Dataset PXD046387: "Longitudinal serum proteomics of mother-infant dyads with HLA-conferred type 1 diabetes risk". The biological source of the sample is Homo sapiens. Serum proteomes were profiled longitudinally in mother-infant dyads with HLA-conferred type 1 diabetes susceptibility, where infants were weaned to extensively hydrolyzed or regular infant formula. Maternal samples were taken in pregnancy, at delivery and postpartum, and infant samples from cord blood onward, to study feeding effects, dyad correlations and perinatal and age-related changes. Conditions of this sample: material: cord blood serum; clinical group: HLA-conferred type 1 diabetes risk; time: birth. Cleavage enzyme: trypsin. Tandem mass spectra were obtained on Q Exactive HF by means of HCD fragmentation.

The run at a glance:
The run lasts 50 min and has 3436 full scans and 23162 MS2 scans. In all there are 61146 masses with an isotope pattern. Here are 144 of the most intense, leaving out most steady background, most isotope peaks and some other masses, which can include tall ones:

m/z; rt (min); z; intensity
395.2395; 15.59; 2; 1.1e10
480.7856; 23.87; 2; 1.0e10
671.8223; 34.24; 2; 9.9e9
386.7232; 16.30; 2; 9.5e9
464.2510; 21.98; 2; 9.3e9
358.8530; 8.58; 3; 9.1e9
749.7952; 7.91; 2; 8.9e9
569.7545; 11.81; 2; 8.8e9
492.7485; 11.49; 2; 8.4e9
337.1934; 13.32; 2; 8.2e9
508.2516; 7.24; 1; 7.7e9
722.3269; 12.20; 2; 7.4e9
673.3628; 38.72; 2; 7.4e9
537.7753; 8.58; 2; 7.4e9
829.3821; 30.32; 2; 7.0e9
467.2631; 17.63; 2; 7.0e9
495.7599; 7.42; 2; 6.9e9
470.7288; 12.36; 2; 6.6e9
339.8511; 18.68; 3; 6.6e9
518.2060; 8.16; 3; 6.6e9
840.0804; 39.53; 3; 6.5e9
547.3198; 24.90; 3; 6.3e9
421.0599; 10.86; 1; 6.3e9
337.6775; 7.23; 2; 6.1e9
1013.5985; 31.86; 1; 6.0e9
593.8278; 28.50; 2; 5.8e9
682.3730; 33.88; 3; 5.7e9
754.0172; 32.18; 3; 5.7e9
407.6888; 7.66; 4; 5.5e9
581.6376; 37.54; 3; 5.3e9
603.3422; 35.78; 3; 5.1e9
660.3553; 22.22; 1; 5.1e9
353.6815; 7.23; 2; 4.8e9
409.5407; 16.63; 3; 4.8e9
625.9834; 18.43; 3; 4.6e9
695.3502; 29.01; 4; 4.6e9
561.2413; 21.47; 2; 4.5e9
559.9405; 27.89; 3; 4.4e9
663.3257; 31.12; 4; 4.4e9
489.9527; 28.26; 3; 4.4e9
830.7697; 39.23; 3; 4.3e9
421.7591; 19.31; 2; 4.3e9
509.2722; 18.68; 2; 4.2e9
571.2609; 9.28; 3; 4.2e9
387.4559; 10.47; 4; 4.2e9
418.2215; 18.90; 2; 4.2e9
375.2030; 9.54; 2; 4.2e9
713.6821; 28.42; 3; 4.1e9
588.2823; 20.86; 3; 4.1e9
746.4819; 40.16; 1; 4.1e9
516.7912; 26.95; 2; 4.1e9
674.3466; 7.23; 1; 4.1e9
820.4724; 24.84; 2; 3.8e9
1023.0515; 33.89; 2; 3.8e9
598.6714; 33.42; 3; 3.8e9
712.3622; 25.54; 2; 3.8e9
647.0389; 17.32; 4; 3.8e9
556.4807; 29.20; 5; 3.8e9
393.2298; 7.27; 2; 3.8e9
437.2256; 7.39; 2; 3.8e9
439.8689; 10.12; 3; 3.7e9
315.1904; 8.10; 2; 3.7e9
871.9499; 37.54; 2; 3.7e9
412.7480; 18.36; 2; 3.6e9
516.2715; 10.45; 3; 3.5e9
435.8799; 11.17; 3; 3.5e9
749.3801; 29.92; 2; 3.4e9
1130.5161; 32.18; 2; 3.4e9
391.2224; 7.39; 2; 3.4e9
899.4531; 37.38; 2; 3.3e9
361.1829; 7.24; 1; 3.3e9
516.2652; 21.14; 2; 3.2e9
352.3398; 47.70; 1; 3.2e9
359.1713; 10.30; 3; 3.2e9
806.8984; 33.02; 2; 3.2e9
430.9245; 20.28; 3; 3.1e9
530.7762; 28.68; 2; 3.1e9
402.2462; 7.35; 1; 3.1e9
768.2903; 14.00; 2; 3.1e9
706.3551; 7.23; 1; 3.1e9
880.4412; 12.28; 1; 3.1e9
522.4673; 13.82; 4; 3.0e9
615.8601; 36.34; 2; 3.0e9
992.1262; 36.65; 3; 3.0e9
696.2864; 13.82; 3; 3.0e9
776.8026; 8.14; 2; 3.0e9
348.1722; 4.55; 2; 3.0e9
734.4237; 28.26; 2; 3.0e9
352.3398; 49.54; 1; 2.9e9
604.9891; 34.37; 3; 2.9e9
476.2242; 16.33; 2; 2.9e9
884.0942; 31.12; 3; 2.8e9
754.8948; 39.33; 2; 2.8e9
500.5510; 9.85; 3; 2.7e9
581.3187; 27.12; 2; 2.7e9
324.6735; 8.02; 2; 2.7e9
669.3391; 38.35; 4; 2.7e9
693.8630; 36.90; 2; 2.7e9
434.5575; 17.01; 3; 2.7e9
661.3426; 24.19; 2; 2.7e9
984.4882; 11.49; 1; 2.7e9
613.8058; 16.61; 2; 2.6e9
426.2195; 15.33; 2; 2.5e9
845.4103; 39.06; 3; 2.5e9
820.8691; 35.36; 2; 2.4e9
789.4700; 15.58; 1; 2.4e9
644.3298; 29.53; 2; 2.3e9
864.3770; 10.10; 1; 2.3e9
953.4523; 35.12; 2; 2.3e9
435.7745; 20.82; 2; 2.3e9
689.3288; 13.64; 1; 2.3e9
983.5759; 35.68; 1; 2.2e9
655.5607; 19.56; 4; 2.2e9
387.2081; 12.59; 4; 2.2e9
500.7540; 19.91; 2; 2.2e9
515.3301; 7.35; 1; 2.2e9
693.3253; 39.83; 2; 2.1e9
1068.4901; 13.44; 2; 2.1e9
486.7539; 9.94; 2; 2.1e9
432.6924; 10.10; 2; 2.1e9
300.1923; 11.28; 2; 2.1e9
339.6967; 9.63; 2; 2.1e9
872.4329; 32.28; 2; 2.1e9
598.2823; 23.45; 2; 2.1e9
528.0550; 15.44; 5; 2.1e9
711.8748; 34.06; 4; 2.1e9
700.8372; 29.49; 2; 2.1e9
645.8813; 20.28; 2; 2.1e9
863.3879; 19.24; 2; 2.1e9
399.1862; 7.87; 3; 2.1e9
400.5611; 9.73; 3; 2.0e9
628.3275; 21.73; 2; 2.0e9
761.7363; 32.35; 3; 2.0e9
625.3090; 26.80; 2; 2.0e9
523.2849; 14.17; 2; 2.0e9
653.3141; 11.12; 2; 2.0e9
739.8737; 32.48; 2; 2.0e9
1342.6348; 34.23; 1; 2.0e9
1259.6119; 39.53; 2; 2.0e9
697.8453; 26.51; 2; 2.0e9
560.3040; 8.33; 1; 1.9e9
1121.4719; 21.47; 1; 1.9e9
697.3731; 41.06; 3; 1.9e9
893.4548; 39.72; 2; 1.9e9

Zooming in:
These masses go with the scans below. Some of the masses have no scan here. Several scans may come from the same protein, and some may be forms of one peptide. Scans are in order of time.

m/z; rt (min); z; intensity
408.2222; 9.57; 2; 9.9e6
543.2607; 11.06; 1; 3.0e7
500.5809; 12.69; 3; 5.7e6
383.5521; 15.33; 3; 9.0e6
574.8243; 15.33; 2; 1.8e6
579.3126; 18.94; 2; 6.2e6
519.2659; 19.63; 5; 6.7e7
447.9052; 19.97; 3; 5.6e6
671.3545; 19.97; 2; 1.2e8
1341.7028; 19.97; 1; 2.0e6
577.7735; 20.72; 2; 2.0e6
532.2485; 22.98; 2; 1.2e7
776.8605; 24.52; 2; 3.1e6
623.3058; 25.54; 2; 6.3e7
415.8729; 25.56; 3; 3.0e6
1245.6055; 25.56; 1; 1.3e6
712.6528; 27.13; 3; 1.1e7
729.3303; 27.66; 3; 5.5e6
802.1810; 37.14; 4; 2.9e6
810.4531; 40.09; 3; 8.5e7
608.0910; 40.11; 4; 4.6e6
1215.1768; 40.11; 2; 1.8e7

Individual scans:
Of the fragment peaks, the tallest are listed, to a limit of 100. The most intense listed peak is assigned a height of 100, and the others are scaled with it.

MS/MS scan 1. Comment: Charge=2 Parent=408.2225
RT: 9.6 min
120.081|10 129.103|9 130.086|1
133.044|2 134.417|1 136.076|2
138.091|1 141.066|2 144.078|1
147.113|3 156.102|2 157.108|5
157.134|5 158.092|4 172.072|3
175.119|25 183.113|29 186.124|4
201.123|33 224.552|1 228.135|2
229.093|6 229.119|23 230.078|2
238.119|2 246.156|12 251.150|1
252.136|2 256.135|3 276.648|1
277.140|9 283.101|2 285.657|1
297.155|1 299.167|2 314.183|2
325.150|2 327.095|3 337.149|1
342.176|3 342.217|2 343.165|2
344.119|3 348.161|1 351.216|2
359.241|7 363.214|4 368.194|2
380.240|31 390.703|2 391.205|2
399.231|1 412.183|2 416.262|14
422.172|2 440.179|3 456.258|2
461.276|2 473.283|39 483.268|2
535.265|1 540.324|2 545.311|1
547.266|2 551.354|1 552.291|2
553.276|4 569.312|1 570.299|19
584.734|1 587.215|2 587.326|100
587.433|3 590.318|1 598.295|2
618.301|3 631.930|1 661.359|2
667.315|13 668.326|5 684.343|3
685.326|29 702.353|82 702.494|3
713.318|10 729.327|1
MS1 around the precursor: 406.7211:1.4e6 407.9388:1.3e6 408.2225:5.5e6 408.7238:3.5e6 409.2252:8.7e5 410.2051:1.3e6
ID: LDNGGLAR (near certain)
Protein: Inter-alpha-trypsin inhibitor heavy chain H4 (ITIH4, Q14624)
Labelled peaks: 587.326 is y(6); 702.353 is y(7); 473.283 is y(5); 201.123 is a(2); 685.326 is y(7)-NH3; 175.119 is y(1); 229.119 is b(2); 416.262 is y(4); 246.156 is y(2); 359.241 is y(3); 229.093 is int(NGG); 157.108 is y(1)-H2O; 158.092 is y(1)-NH3; 684.343 is y(7)-H2O; 172.072 is int(NG); 440.179 is b(5)-NH3; 342.176 is int(NGGL); 344.119 is int(DNGG); 228.135 is int(GGL); 230.078 is int(DN); 325.150 is b(3)-H2O; 456.258 is y(5)-NH3; 342.217 is y(3)-NH3; 343.165 is b(3); 144.078 is int(NG-CO); 285.657 is y(6)-NH3(2+); 399.231 is y(4)-NH3

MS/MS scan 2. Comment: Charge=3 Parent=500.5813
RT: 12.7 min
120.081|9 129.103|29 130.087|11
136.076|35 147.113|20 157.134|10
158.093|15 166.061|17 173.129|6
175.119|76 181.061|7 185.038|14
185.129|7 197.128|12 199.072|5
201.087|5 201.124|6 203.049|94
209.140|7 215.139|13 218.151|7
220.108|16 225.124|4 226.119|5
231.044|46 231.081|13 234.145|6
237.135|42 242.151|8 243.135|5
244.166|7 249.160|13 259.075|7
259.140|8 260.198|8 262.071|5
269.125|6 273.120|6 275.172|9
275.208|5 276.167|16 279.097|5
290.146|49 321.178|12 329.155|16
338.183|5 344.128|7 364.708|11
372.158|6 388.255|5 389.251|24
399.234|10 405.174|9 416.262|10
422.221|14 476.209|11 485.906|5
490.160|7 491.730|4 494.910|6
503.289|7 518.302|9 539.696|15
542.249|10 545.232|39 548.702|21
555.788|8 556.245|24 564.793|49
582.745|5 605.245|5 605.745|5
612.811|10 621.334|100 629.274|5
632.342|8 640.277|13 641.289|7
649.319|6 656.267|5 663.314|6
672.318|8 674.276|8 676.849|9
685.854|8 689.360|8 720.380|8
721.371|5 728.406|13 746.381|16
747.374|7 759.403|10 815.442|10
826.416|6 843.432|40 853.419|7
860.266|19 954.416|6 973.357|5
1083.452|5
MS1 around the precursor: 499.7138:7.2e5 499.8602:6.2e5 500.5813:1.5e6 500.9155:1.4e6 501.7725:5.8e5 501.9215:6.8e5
ID: M[+15.9949]E[-18.0106]LERPGGNEITR (very likely)
Protein: Fibrinogen alpha chain (FGA, P02671)
Labelled peaks: 621.334 is y(11)(2+); 175.119 is y(1); 564.793 is y(10)(2+); 843.432 is y(8); 556.245 is b(10)(2+); 389.251 is y(3); 746.381 is y(7); 276.167 is y(2); 329.155 is b(5)(2+); 158.093 is y(1)-NH3; 422.221 is y(8)(2+); 231.081 is a(2); 640.277 is b(5)-NH3; 399.234 is int(LER); 676.849 is y(12)(2+); 632.342 is y(5); 689.360 is y(6); 555.788 is y(10)-H2O(2+); 259.140 is y(2)-NH3; 259.075 is b(2); 663.314 is b(12)(2+); 494.910 is parent-NH3(3+); 826.416 is y(8)-NH3; 372.158 is b(3); 491.730 is b(9)(2+)

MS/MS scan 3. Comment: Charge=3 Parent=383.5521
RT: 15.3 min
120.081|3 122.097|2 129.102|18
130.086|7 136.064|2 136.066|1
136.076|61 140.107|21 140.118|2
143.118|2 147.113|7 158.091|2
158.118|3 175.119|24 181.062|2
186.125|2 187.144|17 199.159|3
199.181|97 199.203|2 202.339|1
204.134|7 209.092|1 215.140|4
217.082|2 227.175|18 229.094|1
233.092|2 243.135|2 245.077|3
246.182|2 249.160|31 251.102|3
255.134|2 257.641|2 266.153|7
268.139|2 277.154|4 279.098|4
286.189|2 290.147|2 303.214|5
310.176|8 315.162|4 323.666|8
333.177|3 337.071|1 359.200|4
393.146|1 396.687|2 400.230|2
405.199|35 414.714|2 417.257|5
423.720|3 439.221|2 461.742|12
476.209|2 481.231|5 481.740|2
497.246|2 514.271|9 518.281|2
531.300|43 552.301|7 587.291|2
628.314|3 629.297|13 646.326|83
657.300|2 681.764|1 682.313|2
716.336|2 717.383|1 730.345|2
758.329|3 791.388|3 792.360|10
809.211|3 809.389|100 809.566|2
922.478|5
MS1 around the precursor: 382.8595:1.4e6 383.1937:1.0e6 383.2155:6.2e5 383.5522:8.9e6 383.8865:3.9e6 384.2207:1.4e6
ID: LLIYDNNKR (near certain)
Protein: Immunoglobulin lambda variable 1-51 (IGLV1-51, P01701)
Labelled peaks: 809.389 is y(6); 199.181 is a(2); 646.326 is y(5); 136.076 is immonium Y; 531.300 is y(4); 405.199 is y(6)(2+); 249.160 is int(IY-CO); 175.119 is y(1); 227.175 is b(2); 629.297 is y(5)-NH3; 461.742 is y(7)(2+); 792.360 is y(6)-NH3; 514.271 is y(4)-NH3; 323.666 is y(5)(2+); 266.153 is y(4)(2+); 417.257 is y(3); 922.478 is y(7); 303.214 is y(2); 277.154 is int(IY); 279.098 is int(YD); 251.102 is int(YD-CO); 628.314 is y(5)-H2O; 396.687 is y(6)-NH3(2+); 400.230 is y(3)-NH3; 286.189 is y(2)-NH3; 518.281 is y(8)(2+); 257.641 is y(4)-NH3(2+); 158.091 is y(1)-NH3; 229.094 is int(NN)

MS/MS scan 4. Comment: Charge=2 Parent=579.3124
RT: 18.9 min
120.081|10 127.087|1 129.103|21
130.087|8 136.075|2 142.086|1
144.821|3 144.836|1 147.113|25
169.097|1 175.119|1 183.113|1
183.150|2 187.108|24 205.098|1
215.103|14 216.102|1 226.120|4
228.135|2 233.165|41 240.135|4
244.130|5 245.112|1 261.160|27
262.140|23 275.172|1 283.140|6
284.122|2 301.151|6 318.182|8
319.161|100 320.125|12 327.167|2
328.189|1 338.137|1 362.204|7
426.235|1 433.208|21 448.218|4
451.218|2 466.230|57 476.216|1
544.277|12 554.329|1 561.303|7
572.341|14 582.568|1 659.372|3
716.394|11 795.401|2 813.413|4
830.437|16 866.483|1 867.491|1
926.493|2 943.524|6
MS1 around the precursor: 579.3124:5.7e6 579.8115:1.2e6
ID: DVINGSPISQK (near certain)
Protein: Complement factor H (CFH, P08603)
Labelled peaks: 147.113 is y(1); 187.108 is a(2); 129.103 is y(1)-H2O; 830.437 is y(8); 215.103 is b(2); 572.341 is y(5); 716.394 is y(7); 130.087 is y(1)-NH3; 362.204 is y(3); 943.524 is y(9); 813.413 is y(8)-NH3; 659.372 is y(6); 926.493 is y(9)-NH3; 328.189 is b(3); 275.172 is y(2); 426.235 is int(PISQ); 554.329 is y(5)-H2O

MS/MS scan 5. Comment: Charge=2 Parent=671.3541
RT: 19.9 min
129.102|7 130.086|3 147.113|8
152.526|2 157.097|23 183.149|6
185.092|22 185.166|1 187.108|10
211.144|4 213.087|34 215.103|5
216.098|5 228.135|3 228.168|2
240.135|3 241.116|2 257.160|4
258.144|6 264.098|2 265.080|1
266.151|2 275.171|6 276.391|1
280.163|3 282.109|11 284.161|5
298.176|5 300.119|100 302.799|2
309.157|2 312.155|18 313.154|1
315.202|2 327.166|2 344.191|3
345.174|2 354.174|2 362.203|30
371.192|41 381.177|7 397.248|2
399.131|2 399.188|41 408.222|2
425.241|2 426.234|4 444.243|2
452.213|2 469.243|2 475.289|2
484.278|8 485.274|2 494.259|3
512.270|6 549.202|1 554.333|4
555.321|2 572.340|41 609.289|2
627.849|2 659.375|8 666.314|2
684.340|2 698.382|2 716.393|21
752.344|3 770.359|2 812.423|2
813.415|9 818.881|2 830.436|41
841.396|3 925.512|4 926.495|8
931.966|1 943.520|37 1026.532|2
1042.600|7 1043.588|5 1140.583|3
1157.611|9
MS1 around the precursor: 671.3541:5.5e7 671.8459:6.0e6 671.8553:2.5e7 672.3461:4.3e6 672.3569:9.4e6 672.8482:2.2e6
Against scan 4, this peptide measures about 184.08 Da heavier. The peaks in common include scan 4's y(1), y(2), y(3), y(5), y(6), y(7), y(8) and y(9). Shifted by that mass: that scan's b(2) to 399.188 (b(4) here), b(3) to 512.270 (b(5) here).
ID: SPDVINGSPISQK (near certain)
Protein: Complement factor H (CFH, P08603)
Labelled peaks: 300.119 is b(3); 371.192 is a(4); 399.188 is b(4); 572.340 is y(5); 830.436 is y(8); 943.520 is y(9); 213.087 is int(PD); 362.203 is y(3); 157.097 is a(2); 185.092 is b(2); 716.393 is y(7); 312.155 is int(PDV); 282.109 is b(3)-H2O; 187.108 is int(DV-CO); 1157.611 is y(11); 813.415 is y(8)-NH3; 147.113 is y(1); 659.375 is y(6); 926.495 is y(9)-NH3; 484.278 is a(5); 1042.600 is y(10); 381.177 is b(4)-H2O; 129.102 is y(1)-H2O; 183.149 is int(PI-CO); 258.144 is y(2)-NH3; 275.171 is y(2); 512.270 is b(5); 215.103 is int(DV); 298.176 is int(SPI); 216.098 is int(SQ); 426.234 is int(PISQ); 925.512 is y(9)-H2O; 257.160 is y(2)-H2O; 211.144 is int(PI); 554.333 is y(5)-H2O; 494.259 is b(5)-H2O; 280.163 is int(SPI-H2O); 130.086 is y(1)-NH3; 228.135 is int(IN); 344.191 is y(3)-H2O; 1140.583 is y(11)-NH3; 555.321 is y(5)-NH3; 425.241 is int(PDVI); 475.289 is y(4); 345.174 is y(3)-NH3; 812.423 is y(8)-H2O; 698.382 is y(7)-H2O; 666.314 is b(7)-NH3; 770.359 is b(8); 609.289 is b(6)-NH3

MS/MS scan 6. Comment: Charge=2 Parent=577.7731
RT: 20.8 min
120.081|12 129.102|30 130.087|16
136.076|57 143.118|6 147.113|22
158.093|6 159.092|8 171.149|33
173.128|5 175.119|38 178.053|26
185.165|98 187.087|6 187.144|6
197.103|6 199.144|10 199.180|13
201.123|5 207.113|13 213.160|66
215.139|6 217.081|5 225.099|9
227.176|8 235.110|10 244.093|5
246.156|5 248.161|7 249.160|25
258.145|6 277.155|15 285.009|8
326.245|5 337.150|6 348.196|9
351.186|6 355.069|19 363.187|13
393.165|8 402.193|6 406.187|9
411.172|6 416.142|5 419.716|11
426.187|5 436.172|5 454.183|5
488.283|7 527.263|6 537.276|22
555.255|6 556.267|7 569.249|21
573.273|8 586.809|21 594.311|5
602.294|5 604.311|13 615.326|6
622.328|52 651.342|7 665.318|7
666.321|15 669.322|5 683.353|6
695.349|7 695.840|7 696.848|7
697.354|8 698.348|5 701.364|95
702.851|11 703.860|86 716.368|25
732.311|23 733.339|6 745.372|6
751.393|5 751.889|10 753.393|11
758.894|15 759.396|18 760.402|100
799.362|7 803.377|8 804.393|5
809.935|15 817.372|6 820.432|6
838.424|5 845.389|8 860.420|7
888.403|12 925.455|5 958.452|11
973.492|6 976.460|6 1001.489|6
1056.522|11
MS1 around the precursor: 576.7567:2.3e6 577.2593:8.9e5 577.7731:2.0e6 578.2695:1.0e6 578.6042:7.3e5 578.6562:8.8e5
ID: [+43.0058]-WSHPPSC[+57.0215]IK (toss-up)
Protein: Complement factor H (CFH, P08603), if the peptide is right
Labelled peaks: 701.364 is y(6); 129.102 is y(1)-H2O; 147.113 is y(1); 130.087 is y(1)-NH3; 604.311 is y(5); 419.716 is y(7)(2+); 159.092 is immonium W; 683.353 is y(6)-H2O; 351.186 is y(6)(2+); 426.187 is a(3); 925.455 is y(8); 454.183 is b(3); 838.424 is y(7); 436.172 is b(3)-H2O

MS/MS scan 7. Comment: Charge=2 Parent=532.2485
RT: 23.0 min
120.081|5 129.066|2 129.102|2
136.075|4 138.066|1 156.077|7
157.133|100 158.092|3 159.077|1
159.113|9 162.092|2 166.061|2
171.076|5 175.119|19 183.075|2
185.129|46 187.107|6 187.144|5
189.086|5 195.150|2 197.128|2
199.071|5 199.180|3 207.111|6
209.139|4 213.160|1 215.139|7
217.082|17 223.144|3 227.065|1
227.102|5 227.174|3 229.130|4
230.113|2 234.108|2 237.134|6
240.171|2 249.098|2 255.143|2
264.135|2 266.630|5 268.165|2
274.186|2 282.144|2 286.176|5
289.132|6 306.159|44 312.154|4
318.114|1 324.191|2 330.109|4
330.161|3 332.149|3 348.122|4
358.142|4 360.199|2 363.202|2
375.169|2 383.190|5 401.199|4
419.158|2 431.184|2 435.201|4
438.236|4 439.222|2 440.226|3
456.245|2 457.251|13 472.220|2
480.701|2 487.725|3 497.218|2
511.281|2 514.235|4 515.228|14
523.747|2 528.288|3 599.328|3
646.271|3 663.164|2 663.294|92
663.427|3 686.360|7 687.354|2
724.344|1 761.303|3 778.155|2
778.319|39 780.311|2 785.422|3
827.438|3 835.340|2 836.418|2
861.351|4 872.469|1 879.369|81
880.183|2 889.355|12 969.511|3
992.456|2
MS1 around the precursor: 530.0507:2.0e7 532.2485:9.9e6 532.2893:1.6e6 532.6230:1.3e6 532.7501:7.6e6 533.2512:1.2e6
ID: ALTDMPQ[+0.9840]MR (near certain)
Protein: Fibrinogen alpha chain (FGA, P02671)
Labelled peaks: 157.133 is a(2); 663.294 is y(5); 879.369 is y(7); 185.129 is b(2); 306.159 is y(2); 778.319 is y(6); 175.119 is y(1); 217.082 is int(TD); 515.228 is y(4)-NH3; 215.139 is int(LT); 289.132 is y(2)-NH3; 286.176 is b(3); 199.071 is int(TD-H2O); 189.086 is int(TD-CO); 383.190 is b(4)-H2O; 187.144 is int(LT-CO); 266.630 is y(4)(2+); 227.102 is int(PQ[+0.9840]); 401.199 is b(4); 348.122 is int(TDM); 330.109 is int(TDM-H2O); 514.235 is b(5)-H2O; 358.142 is int(MPQ[+0.9840]); 435.201 is y(3); 861.351 is y(7)-H2O; 487.725 is y(8)-H2O(2+); 332.149 is y(5)(2+); 158.092 is y(1)-NH3; 646.271 is y(5)-NH3; 761.303 is y(6)-NH3; 197.128 is int(LT-H2O); 431.184 is y(7)-H2O(2+); 268.165 is b(3)-H2O; 992.456 is y(8)

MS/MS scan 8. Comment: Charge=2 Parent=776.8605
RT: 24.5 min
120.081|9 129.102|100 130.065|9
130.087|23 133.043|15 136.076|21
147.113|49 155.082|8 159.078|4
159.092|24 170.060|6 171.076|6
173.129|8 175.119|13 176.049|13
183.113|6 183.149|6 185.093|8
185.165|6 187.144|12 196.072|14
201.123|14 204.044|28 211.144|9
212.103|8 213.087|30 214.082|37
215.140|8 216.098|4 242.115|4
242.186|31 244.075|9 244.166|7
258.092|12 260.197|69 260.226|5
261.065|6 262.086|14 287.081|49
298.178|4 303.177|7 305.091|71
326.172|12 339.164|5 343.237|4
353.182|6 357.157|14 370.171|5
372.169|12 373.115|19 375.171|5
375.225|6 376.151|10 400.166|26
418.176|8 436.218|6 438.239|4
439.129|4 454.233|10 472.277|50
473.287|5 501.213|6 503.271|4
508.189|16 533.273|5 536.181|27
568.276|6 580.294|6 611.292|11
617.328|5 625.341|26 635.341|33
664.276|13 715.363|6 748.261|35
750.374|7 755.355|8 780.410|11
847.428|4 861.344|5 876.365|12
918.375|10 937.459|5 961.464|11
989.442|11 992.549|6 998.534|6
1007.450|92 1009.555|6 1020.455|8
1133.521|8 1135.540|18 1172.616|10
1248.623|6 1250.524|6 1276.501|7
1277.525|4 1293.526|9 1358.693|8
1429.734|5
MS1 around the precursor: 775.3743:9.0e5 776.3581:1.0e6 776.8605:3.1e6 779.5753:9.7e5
ID: [+43.0058]-C[+57.0215]TLKPC[+57.0215]DYPDIK (very likely)
Protein: Complement factor H (CFH, P08603)
Labelled peaks: 129.102 is y(1)-H2O; 1007.450 is y(8); 305.091 is b(2); 260.197 is y(2); 472.277 is y(4); 147.113 is y(1); 287.081 is b(2)-H2O; 748.261 is int(PC[+57.0215]DYPD); 635.341 is y(5); 242.186 is y(2)-H2O; 213.087 is int(PD); 204.044 is b(1); 536.181 is int(PC[+57.0215]DY); 400.166 is b(3)-H2O; 130.087 is y(1)-NH3; 136.076 is immonium Y; 373.115 is int(PC[+57.0215]D); 1135.540 is y(9); 133.043 is immonium C(cam); 176.049 is a(1); 187.144 is int(TL-CO); 258.092 is int(PC[+57.0215]); 326.172 is int(PDI); 989.442 is y(8)-H2O; 918.375 is b(7); 376.151 is int(DYP); 1293.526 is b(10); 418.176 is b(3); 215.140 is int(TL); 185.093 is int(PD-CO); 750.374 is y(6); 1276.501 is b(10)-NH3; 568.276 is y(9)(2+); 1248.623 is y(10); 375.225 is y(3); 501.213 is int(KPC[+57.0215]D); 617.328 is y(5)-H2O; 439.129 is int(C[+57.0215]DY); 343.237 is int(TLK)

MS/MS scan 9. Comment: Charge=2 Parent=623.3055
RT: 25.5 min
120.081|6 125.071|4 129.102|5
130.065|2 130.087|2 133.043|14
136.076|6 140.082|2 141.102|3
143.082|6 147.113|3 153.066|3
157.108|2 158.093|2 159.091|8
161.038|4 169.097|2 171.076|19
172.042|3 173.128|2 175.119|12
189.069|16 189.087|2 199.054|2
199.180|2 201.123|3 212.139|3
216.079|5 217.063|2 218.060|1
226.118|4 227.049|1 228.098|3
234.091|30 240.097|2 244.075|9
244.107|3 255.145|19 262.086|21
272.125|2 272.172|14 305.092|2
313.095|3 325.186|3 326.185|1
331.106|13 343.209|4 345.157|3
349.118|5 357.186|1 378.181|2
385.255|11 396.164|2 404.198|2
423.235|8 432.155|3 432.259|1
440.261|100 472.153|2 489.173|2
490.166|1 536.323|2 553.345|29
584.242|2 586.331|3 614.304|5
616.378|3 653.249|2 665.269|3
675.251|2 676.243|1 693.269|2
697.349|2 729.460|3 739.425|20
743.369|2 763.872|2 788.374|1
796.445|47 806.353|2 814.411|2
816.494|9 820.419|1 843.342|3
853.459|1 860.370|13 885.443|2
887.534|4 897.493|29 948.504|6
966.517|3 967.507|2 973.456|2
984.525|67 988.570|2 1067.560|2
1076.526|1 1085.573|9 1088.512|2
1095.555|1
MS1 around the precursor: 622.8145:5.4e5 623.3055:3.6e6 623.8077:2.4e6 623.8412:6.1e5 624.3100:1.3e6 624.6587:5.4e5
ID: C[+57.0215]TSTGWIPAPR (near certain)
Protein: Complement factor H (CFH, P08603)
Labelled peaks: 440.261 is y(4); 984.525 is y(9); 796.445 is y(7); 234.091 is a(2); 553.345 is y(5); 897.493 is y(8); 262.086 is b(2); 739.425 is y(6); 171.076 is int(TS-H2O); 255.145 is y(2)-NH3; 133.043 is a(1); 272.172 is y(2); 331.106 is b(3)-H2O; 175.119 is y(1); 1085.573 is y(10); 244.075 is b(2)-H2O; 423.235 is y(4)-NH3; 159.091 is immonium W; 614.304 is parent-H2O(2+); 349.118 is b(3); 343.209 is y(3); 665.269 is a(6); 432.155 is b(4)-H2O; 966.517 is y(9)-H2O; 244.107 is int(GW); 141.102 is int(PA-CO); 345.157 is int(TGW); 169.097 is int(PA); 693.269 is b(6); 158.093 is y(1)-NH3; 157.108 is y(1)-H2O; 536.323 is y(5)-NH3; 675.251 is b(6)-H2O; 1067.560 is y(10)-H2O; 967.507 is y(9)-NH3; 489.173 is b(5)-H2O; 189.087 is int(TS); 806.353 is b(7); 326.185 is y(3)-NH3

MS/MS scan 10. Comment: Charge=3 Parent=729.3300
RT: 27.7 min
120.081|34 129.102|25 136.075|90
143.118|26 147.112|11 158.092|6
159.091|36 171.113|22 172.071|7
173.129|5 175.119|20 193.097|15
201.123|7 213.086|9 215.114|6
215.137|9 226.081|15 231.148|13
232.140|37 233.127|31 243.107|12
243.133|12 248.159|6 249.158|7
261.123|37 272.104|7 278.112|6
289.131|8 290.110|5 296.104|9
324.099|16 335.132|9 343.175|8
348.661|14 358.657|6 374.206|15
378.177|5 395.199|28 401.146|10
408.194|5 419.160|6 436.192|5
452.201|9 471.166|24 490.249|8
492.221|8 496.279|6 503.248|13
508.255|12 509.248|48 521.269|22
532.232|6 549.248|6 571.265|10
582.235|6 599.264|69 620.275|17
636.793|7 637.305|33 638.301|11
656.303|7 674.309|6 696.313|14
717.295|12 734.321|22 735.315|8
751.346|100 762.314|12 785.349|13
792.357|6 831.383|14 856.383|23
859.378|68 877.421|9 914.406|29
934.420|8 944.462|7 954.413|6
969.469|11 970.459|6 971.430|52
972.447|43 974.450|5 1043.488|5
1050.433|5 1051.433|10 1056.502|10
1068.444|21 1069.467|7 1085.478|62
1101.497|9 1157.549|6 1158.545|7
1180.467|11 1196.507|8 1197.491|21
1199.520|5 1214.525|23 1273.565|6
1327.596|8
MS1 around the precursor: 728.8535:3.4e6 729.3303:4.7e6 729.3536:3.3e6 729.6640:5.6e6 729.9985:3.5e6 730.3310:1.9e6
ID: KC[+57.0215]YFPYLENGYNQNYGR (near certain)
Protein: Complement factor H (CFH, P08603) (or a close relative)
Labelled peaks: 751.346 is y(6); 136.075 is immonium Y; 599.264 is b(4); 859.378 is b(6); 1085.478 is y(9); 971.430 is y(8); 509.248 is y(4); 972.447 is b(7); 261.123 is int(PY); 232.140 is y(2); 120.081 is immonium F; 637.305 is y(5); 233.127 is int(PY-CO); 914.406 is y(7); 395.199 is y(3); 471.166 is int(C[+57.0215]YF); 1214.525 is y(10); 734.321 is y(6)-NH3; 1197.491 is y(10)-NH3; 1068.444 is y(9)-NH3; 175.119 is y(1); 620.275 is y(5)-NH3; 324.099 is int(C[+57.0215]Y); 374.206 is int(PYL); 831.383 is a(6); 348.661 is b(5)(2+); 696.313 is b(5); 785.349 is y(13)-H2O(2+); 503.248 is int(PYLE); 243.107 is int(NQ); 243.133 is int(LE); 571.265 is a(4); 1101.497 is b(8); 215.137 is int(LE-CO); 296.104 is int(C[+57.0215]Y-CO); 335.132 is int(NGY); 452.201 is b(3); 1327.596 is y(11); 492.221 is y(4)-NH3; 1196.507 is y(10)-H2O; 289.131 is b(2); 172.071 is int(NG); 636.793 is b(10)(2+); 272.104 is b(2)-NH3; 944.462 is a(7); 674.309 is int(PYLENG); 582.235 is b(4)-NH3; 954.413 is y(8)-NH3; 215.114 is y(2)-NH3; 278.112 is int(YN); 158.092 is y(1)-NH3; 378.177 is y(3)-NH3

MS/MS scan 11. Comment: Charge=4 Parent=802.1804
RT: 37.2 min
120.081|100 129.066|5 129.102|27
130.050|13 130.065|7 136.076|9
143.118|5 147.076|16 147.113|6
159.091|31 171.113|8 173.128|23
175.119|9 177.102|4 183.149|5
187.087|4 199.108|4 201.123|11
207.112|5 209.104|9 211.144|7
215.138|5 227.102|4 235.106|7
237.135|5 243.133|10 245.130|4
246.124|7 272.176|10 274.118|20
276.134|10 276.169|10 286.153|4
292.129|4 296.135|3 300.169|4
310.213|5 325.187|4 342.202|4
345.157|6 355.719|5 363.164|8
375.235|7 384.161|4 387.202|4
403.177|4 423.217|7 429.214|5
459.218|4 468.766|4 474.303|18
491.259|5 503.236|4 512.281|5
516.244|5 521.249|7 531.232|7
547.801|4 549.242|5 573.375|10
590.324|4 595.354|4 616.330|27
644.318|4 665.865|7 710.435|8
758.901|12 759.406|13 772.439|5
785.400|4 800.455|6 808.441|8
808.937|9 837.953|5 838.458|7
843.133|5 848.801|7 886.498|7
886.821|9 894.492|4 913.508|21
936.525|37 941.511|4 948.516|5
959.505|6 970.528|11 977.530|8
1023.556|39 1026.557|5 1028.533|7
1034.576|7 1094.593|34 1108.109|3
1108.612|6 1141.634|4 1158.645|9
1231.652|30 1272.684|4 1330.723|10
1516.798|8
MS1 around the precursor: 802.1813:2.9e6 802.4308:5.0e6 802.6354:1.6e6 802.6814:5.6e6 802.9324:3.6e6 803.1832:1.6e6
ID: AGFSWIEVTFKNPLVWVHASPEHVVVTR (near certain)
Protein: Inter-alpha-trypsin inhibitor heavy chain H4 (ITIH4, Q14624)
Labelled peaks: 120.081 is immonium F; 1023.556 is y(9); 936.525 is y(8); 1094.593 is y(10); 159.091 is immonium W; 1231.652 is y(11); 616.330 is y(11)(2+); 173.128 is int(VT-CO); 913.508 is y(16)(2+); 274.118 is int(SW); 474.303 is y(4); 759.406 is y(13)(2+) 13C; 758.901 is y(13)(2+); 201.123 is int(VT); 970.528 is y(17)(2+); 272.176 is int(WI-CO); 276.169 is y(2); 1330.723 is y(12); 573.375 is y(5); 243.133 is int(IE); 276.134 is b(3); 209.104 is int(HA); 808.937 is y(14)(2+) 13C; 175.119 is y(1); 808.441 is y(14)(2+); 363.164 is b(4); 1516.798 is y(13); 710.435 is y(6); 246.124 is int(SW-CO); 665.865 is y(12)(2+); 1034.576 is y(18)(2+); 521.249 is a(5); 211.144 is int(PL); 235.106 is int(FS); 531.232 is b(5)-H2O; 375.235 is y(3); 848.801 is y(22)(3+); 1108.612 is y(19)(2+) 13C; 345.157 is b(4)-H2O; 183.149 is int(PL-CO); 516.244 is int(SWIE); 237.135 is int(VH); 491.259 is int(TFKN); 310.213 is int(PLV); 129.066 is b(2); 215.138 is int(IE-CO); 207.112 is int(FS-CO); 948.516 is y(24)(3+); 512.281 is y(9)(2+); 549.242 is b(5); 1026.557 is y(26)(3+); 429.214 is int(WIE); 355.719 is y(6)(2+); 227.102 is int(PE); 286.153 is int(VW); 292.129 is int(GFS); 387.202 is int(SWI); 325.187 is int(NPL); 199.108 is int(PE-CO); 468.766 is y(8)(2+); 644.318 is b(6)-H2O; 300.169 is int(WI); 342.202 is int(IEV); 547.801 is y(10)(2+); 1272.684 is y(22)(2+); 296.135 is int(HAS); 1108.109 is y(19)(2+)

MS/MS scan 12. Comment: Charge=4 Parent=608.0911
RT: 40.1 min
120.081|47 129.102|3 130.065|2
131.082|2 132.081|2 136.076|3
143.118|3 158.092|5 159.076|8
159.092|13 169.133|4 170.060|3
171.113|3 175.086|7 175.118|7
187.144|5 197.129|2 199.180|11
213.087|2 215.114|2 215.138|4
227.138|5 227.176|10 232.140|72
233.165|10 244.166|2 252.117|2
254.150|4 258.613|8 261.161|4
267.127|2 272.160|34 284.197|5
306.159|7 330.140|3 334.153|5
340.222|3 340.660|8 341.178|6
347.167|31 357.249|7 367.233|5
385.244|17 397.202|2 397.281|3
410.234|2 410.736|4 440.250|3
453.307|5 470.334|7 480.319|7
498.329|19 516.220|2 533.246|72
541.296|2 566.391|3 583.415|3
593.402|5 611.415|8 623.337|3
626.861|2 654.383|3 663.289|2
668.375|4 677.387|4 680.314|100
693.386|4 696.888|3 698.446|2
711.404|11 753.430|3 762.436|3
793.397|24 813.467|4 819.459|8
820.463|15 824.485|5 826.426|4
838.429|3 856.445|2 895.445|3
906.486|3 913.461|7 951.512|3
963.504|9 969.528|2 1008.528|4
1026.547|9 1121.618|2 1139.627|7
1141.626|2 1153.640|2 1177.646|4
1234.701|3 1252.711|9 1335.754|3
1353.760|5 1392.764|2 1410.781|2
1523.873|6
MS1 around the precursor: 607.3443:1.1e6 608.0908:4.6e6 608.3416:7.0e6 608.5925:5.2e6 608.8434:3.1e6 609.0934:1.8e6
ID: TGLLLLSDPDKVTIGLLFWDGR (near certain)
Protein: Inter-alpha-trypsin inhibitor heavy chain H4 (ITIH4, Q14624)
Labelled peaks: 680.314 is y(5); 232.140 is y(2); 533.246 is y(4); 120.081 is immonium F; 272.160 is b(3); 347.167 is y(3); 793.397 is y(6); 498.329 is b(5); 385.244 is b(4); 159.092 is immonium W; 199.180 is int(LL-CO); 233.165 is int(LF-CO); 227.176 is int(LL); 963.504 is y(8); 1252.711 is b(12); 159.076 is b(2); 611.415 is b(6); 340.660 is y(5)(2+); 258.613 is y(4)-NH3(2+); 470.334 is a(5); 357.249 is a(4); 306.159 is int(FW-CO); 480.319 is b(5)-H2O; 175.118 is y(1); 1523.873 is b(15); 284.197 is int(GLL); 187.144 is int(TI-CO); 334.153 is int(FW); 367.233 is b(4)-H2O; 1353.760 is b(13); 158.092 is y(1)-NH3; 593.402 is b(6)-H2O; 668.375 is b(13)-H2O(2+); 813.467 is b(8); 1177.646 is y(10); 254.150 is b(3)-H2O; 677.387 is b(13)(2+); 215.138 is int(TI); 261.161 is int(LF); 1335.754 is b(13)-H2O; 762.436 is b(15)(2+); 171.113 is int(GL); 440.250 is int(PDKV); 583.415 is a(6); 143.118 is int(GL-CO); 330.140 is y(3)-NH3; 906.486 is y(7); 397.281 is int(GLLL); 654.383 is int(PDKVTI); 753.430 is b(15)-H2O(2+); 1234.701 is b(12)-H2O; 663.289 is y(5)-NH3; 1153.640 is b(11); 244.166 is a(3); 698.446 is b(7); 516.220 is y(4)-NH3; 541.296 is int(PDKVT); 626.861 is b(12)(2+); 215.114 is y(2)-NH3; 131.082 is a(2); 267.127 is y(4)(2+); 197.129 is int(TI-H2O); 213.087 is int(DP); 397.202 is y(6)(2+)

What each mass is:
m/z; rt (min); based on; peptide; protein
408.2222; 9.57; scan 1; LDNGGLAR; ITIH4
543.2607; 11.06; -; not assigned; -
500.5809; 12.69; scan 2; M[+15.9949]E[-18.0106]LERPGGNEITR; FGA
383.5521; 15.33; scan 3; LLIYDNNKR; IGLV1-51
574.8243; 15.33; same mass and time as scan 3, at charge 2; LLIYDNNKR; IGLV1-51
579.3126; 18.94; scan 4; DVINGSPISQK; CFH
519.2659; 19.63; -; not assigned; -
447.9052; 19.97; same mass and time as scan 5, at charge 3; SPDVINGSPISQK; CFH
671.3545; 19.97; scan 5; SPDVINGSPISQK; CFH
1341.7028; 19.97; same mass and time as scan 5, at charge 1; SPDVINGSPISQK; CFH
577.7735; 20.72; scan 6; [+43.0058]-WSHPPSC[+57.0215]IK (only a guess); CFH, if the peptide is right
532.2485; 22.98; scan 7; ALTDMPQ[+0.9840]MR; FGA
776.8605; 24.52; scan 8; [+43.0058]-C[+57.0215]TLKPC[+57.0215]DYPDIK; CFH
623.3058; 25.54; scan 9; C[+57.0215]TSTGWIPAPR; CFH
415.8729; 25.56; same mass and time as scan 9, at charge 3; C[+57.0215]TSTGWIPAPR; CFH
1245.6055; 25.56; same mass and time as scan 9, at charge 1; C[+57.0215]TSTGWIPAPR; CFH
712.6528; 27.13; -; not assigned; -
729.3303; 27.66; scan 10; KC[+57.0215]YFPYLENGYNQNYGR; CFH (or a close relative)
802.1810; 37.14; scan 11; AGFSWIEVTFKNPLVWVHASPEHVVVTR; ITIH4
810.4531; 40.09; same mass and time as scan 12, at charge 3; TGLLLLSDPDKVTIGLLFWDGR; ITIH4
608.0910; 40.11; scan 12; TGLLLLSDPDKVTIGLLFWDGR; ITIH4
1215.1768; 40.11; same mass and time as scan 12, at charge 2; TGLLLLSDPDKVTIGLLFWDGR; ITIH4

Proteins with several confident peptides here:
- Scans 1, 11 and 12: 3 peptides of Inter-alpha-trypsin inhibitor heavy chain H4 (ITIH4, Q14624). These scans cover residues 431-438, 778-805 and 832-853 of its 930 residues.
- Scans 2 and 7: 2 peptides of Fibrinogen alpha chain (FGA, P02671). These scans cover residues 250-271 of its 866 residues.
- Scans 4, 5, 8, 9 and 10: 5 peptides of Complement factor H (CFH, P08603). These scans cover residues 212-224, 309-331 and 388-404 of its 1231 residues. 1 of the peptides could also come from a close relative. Scan 6 may belong here too.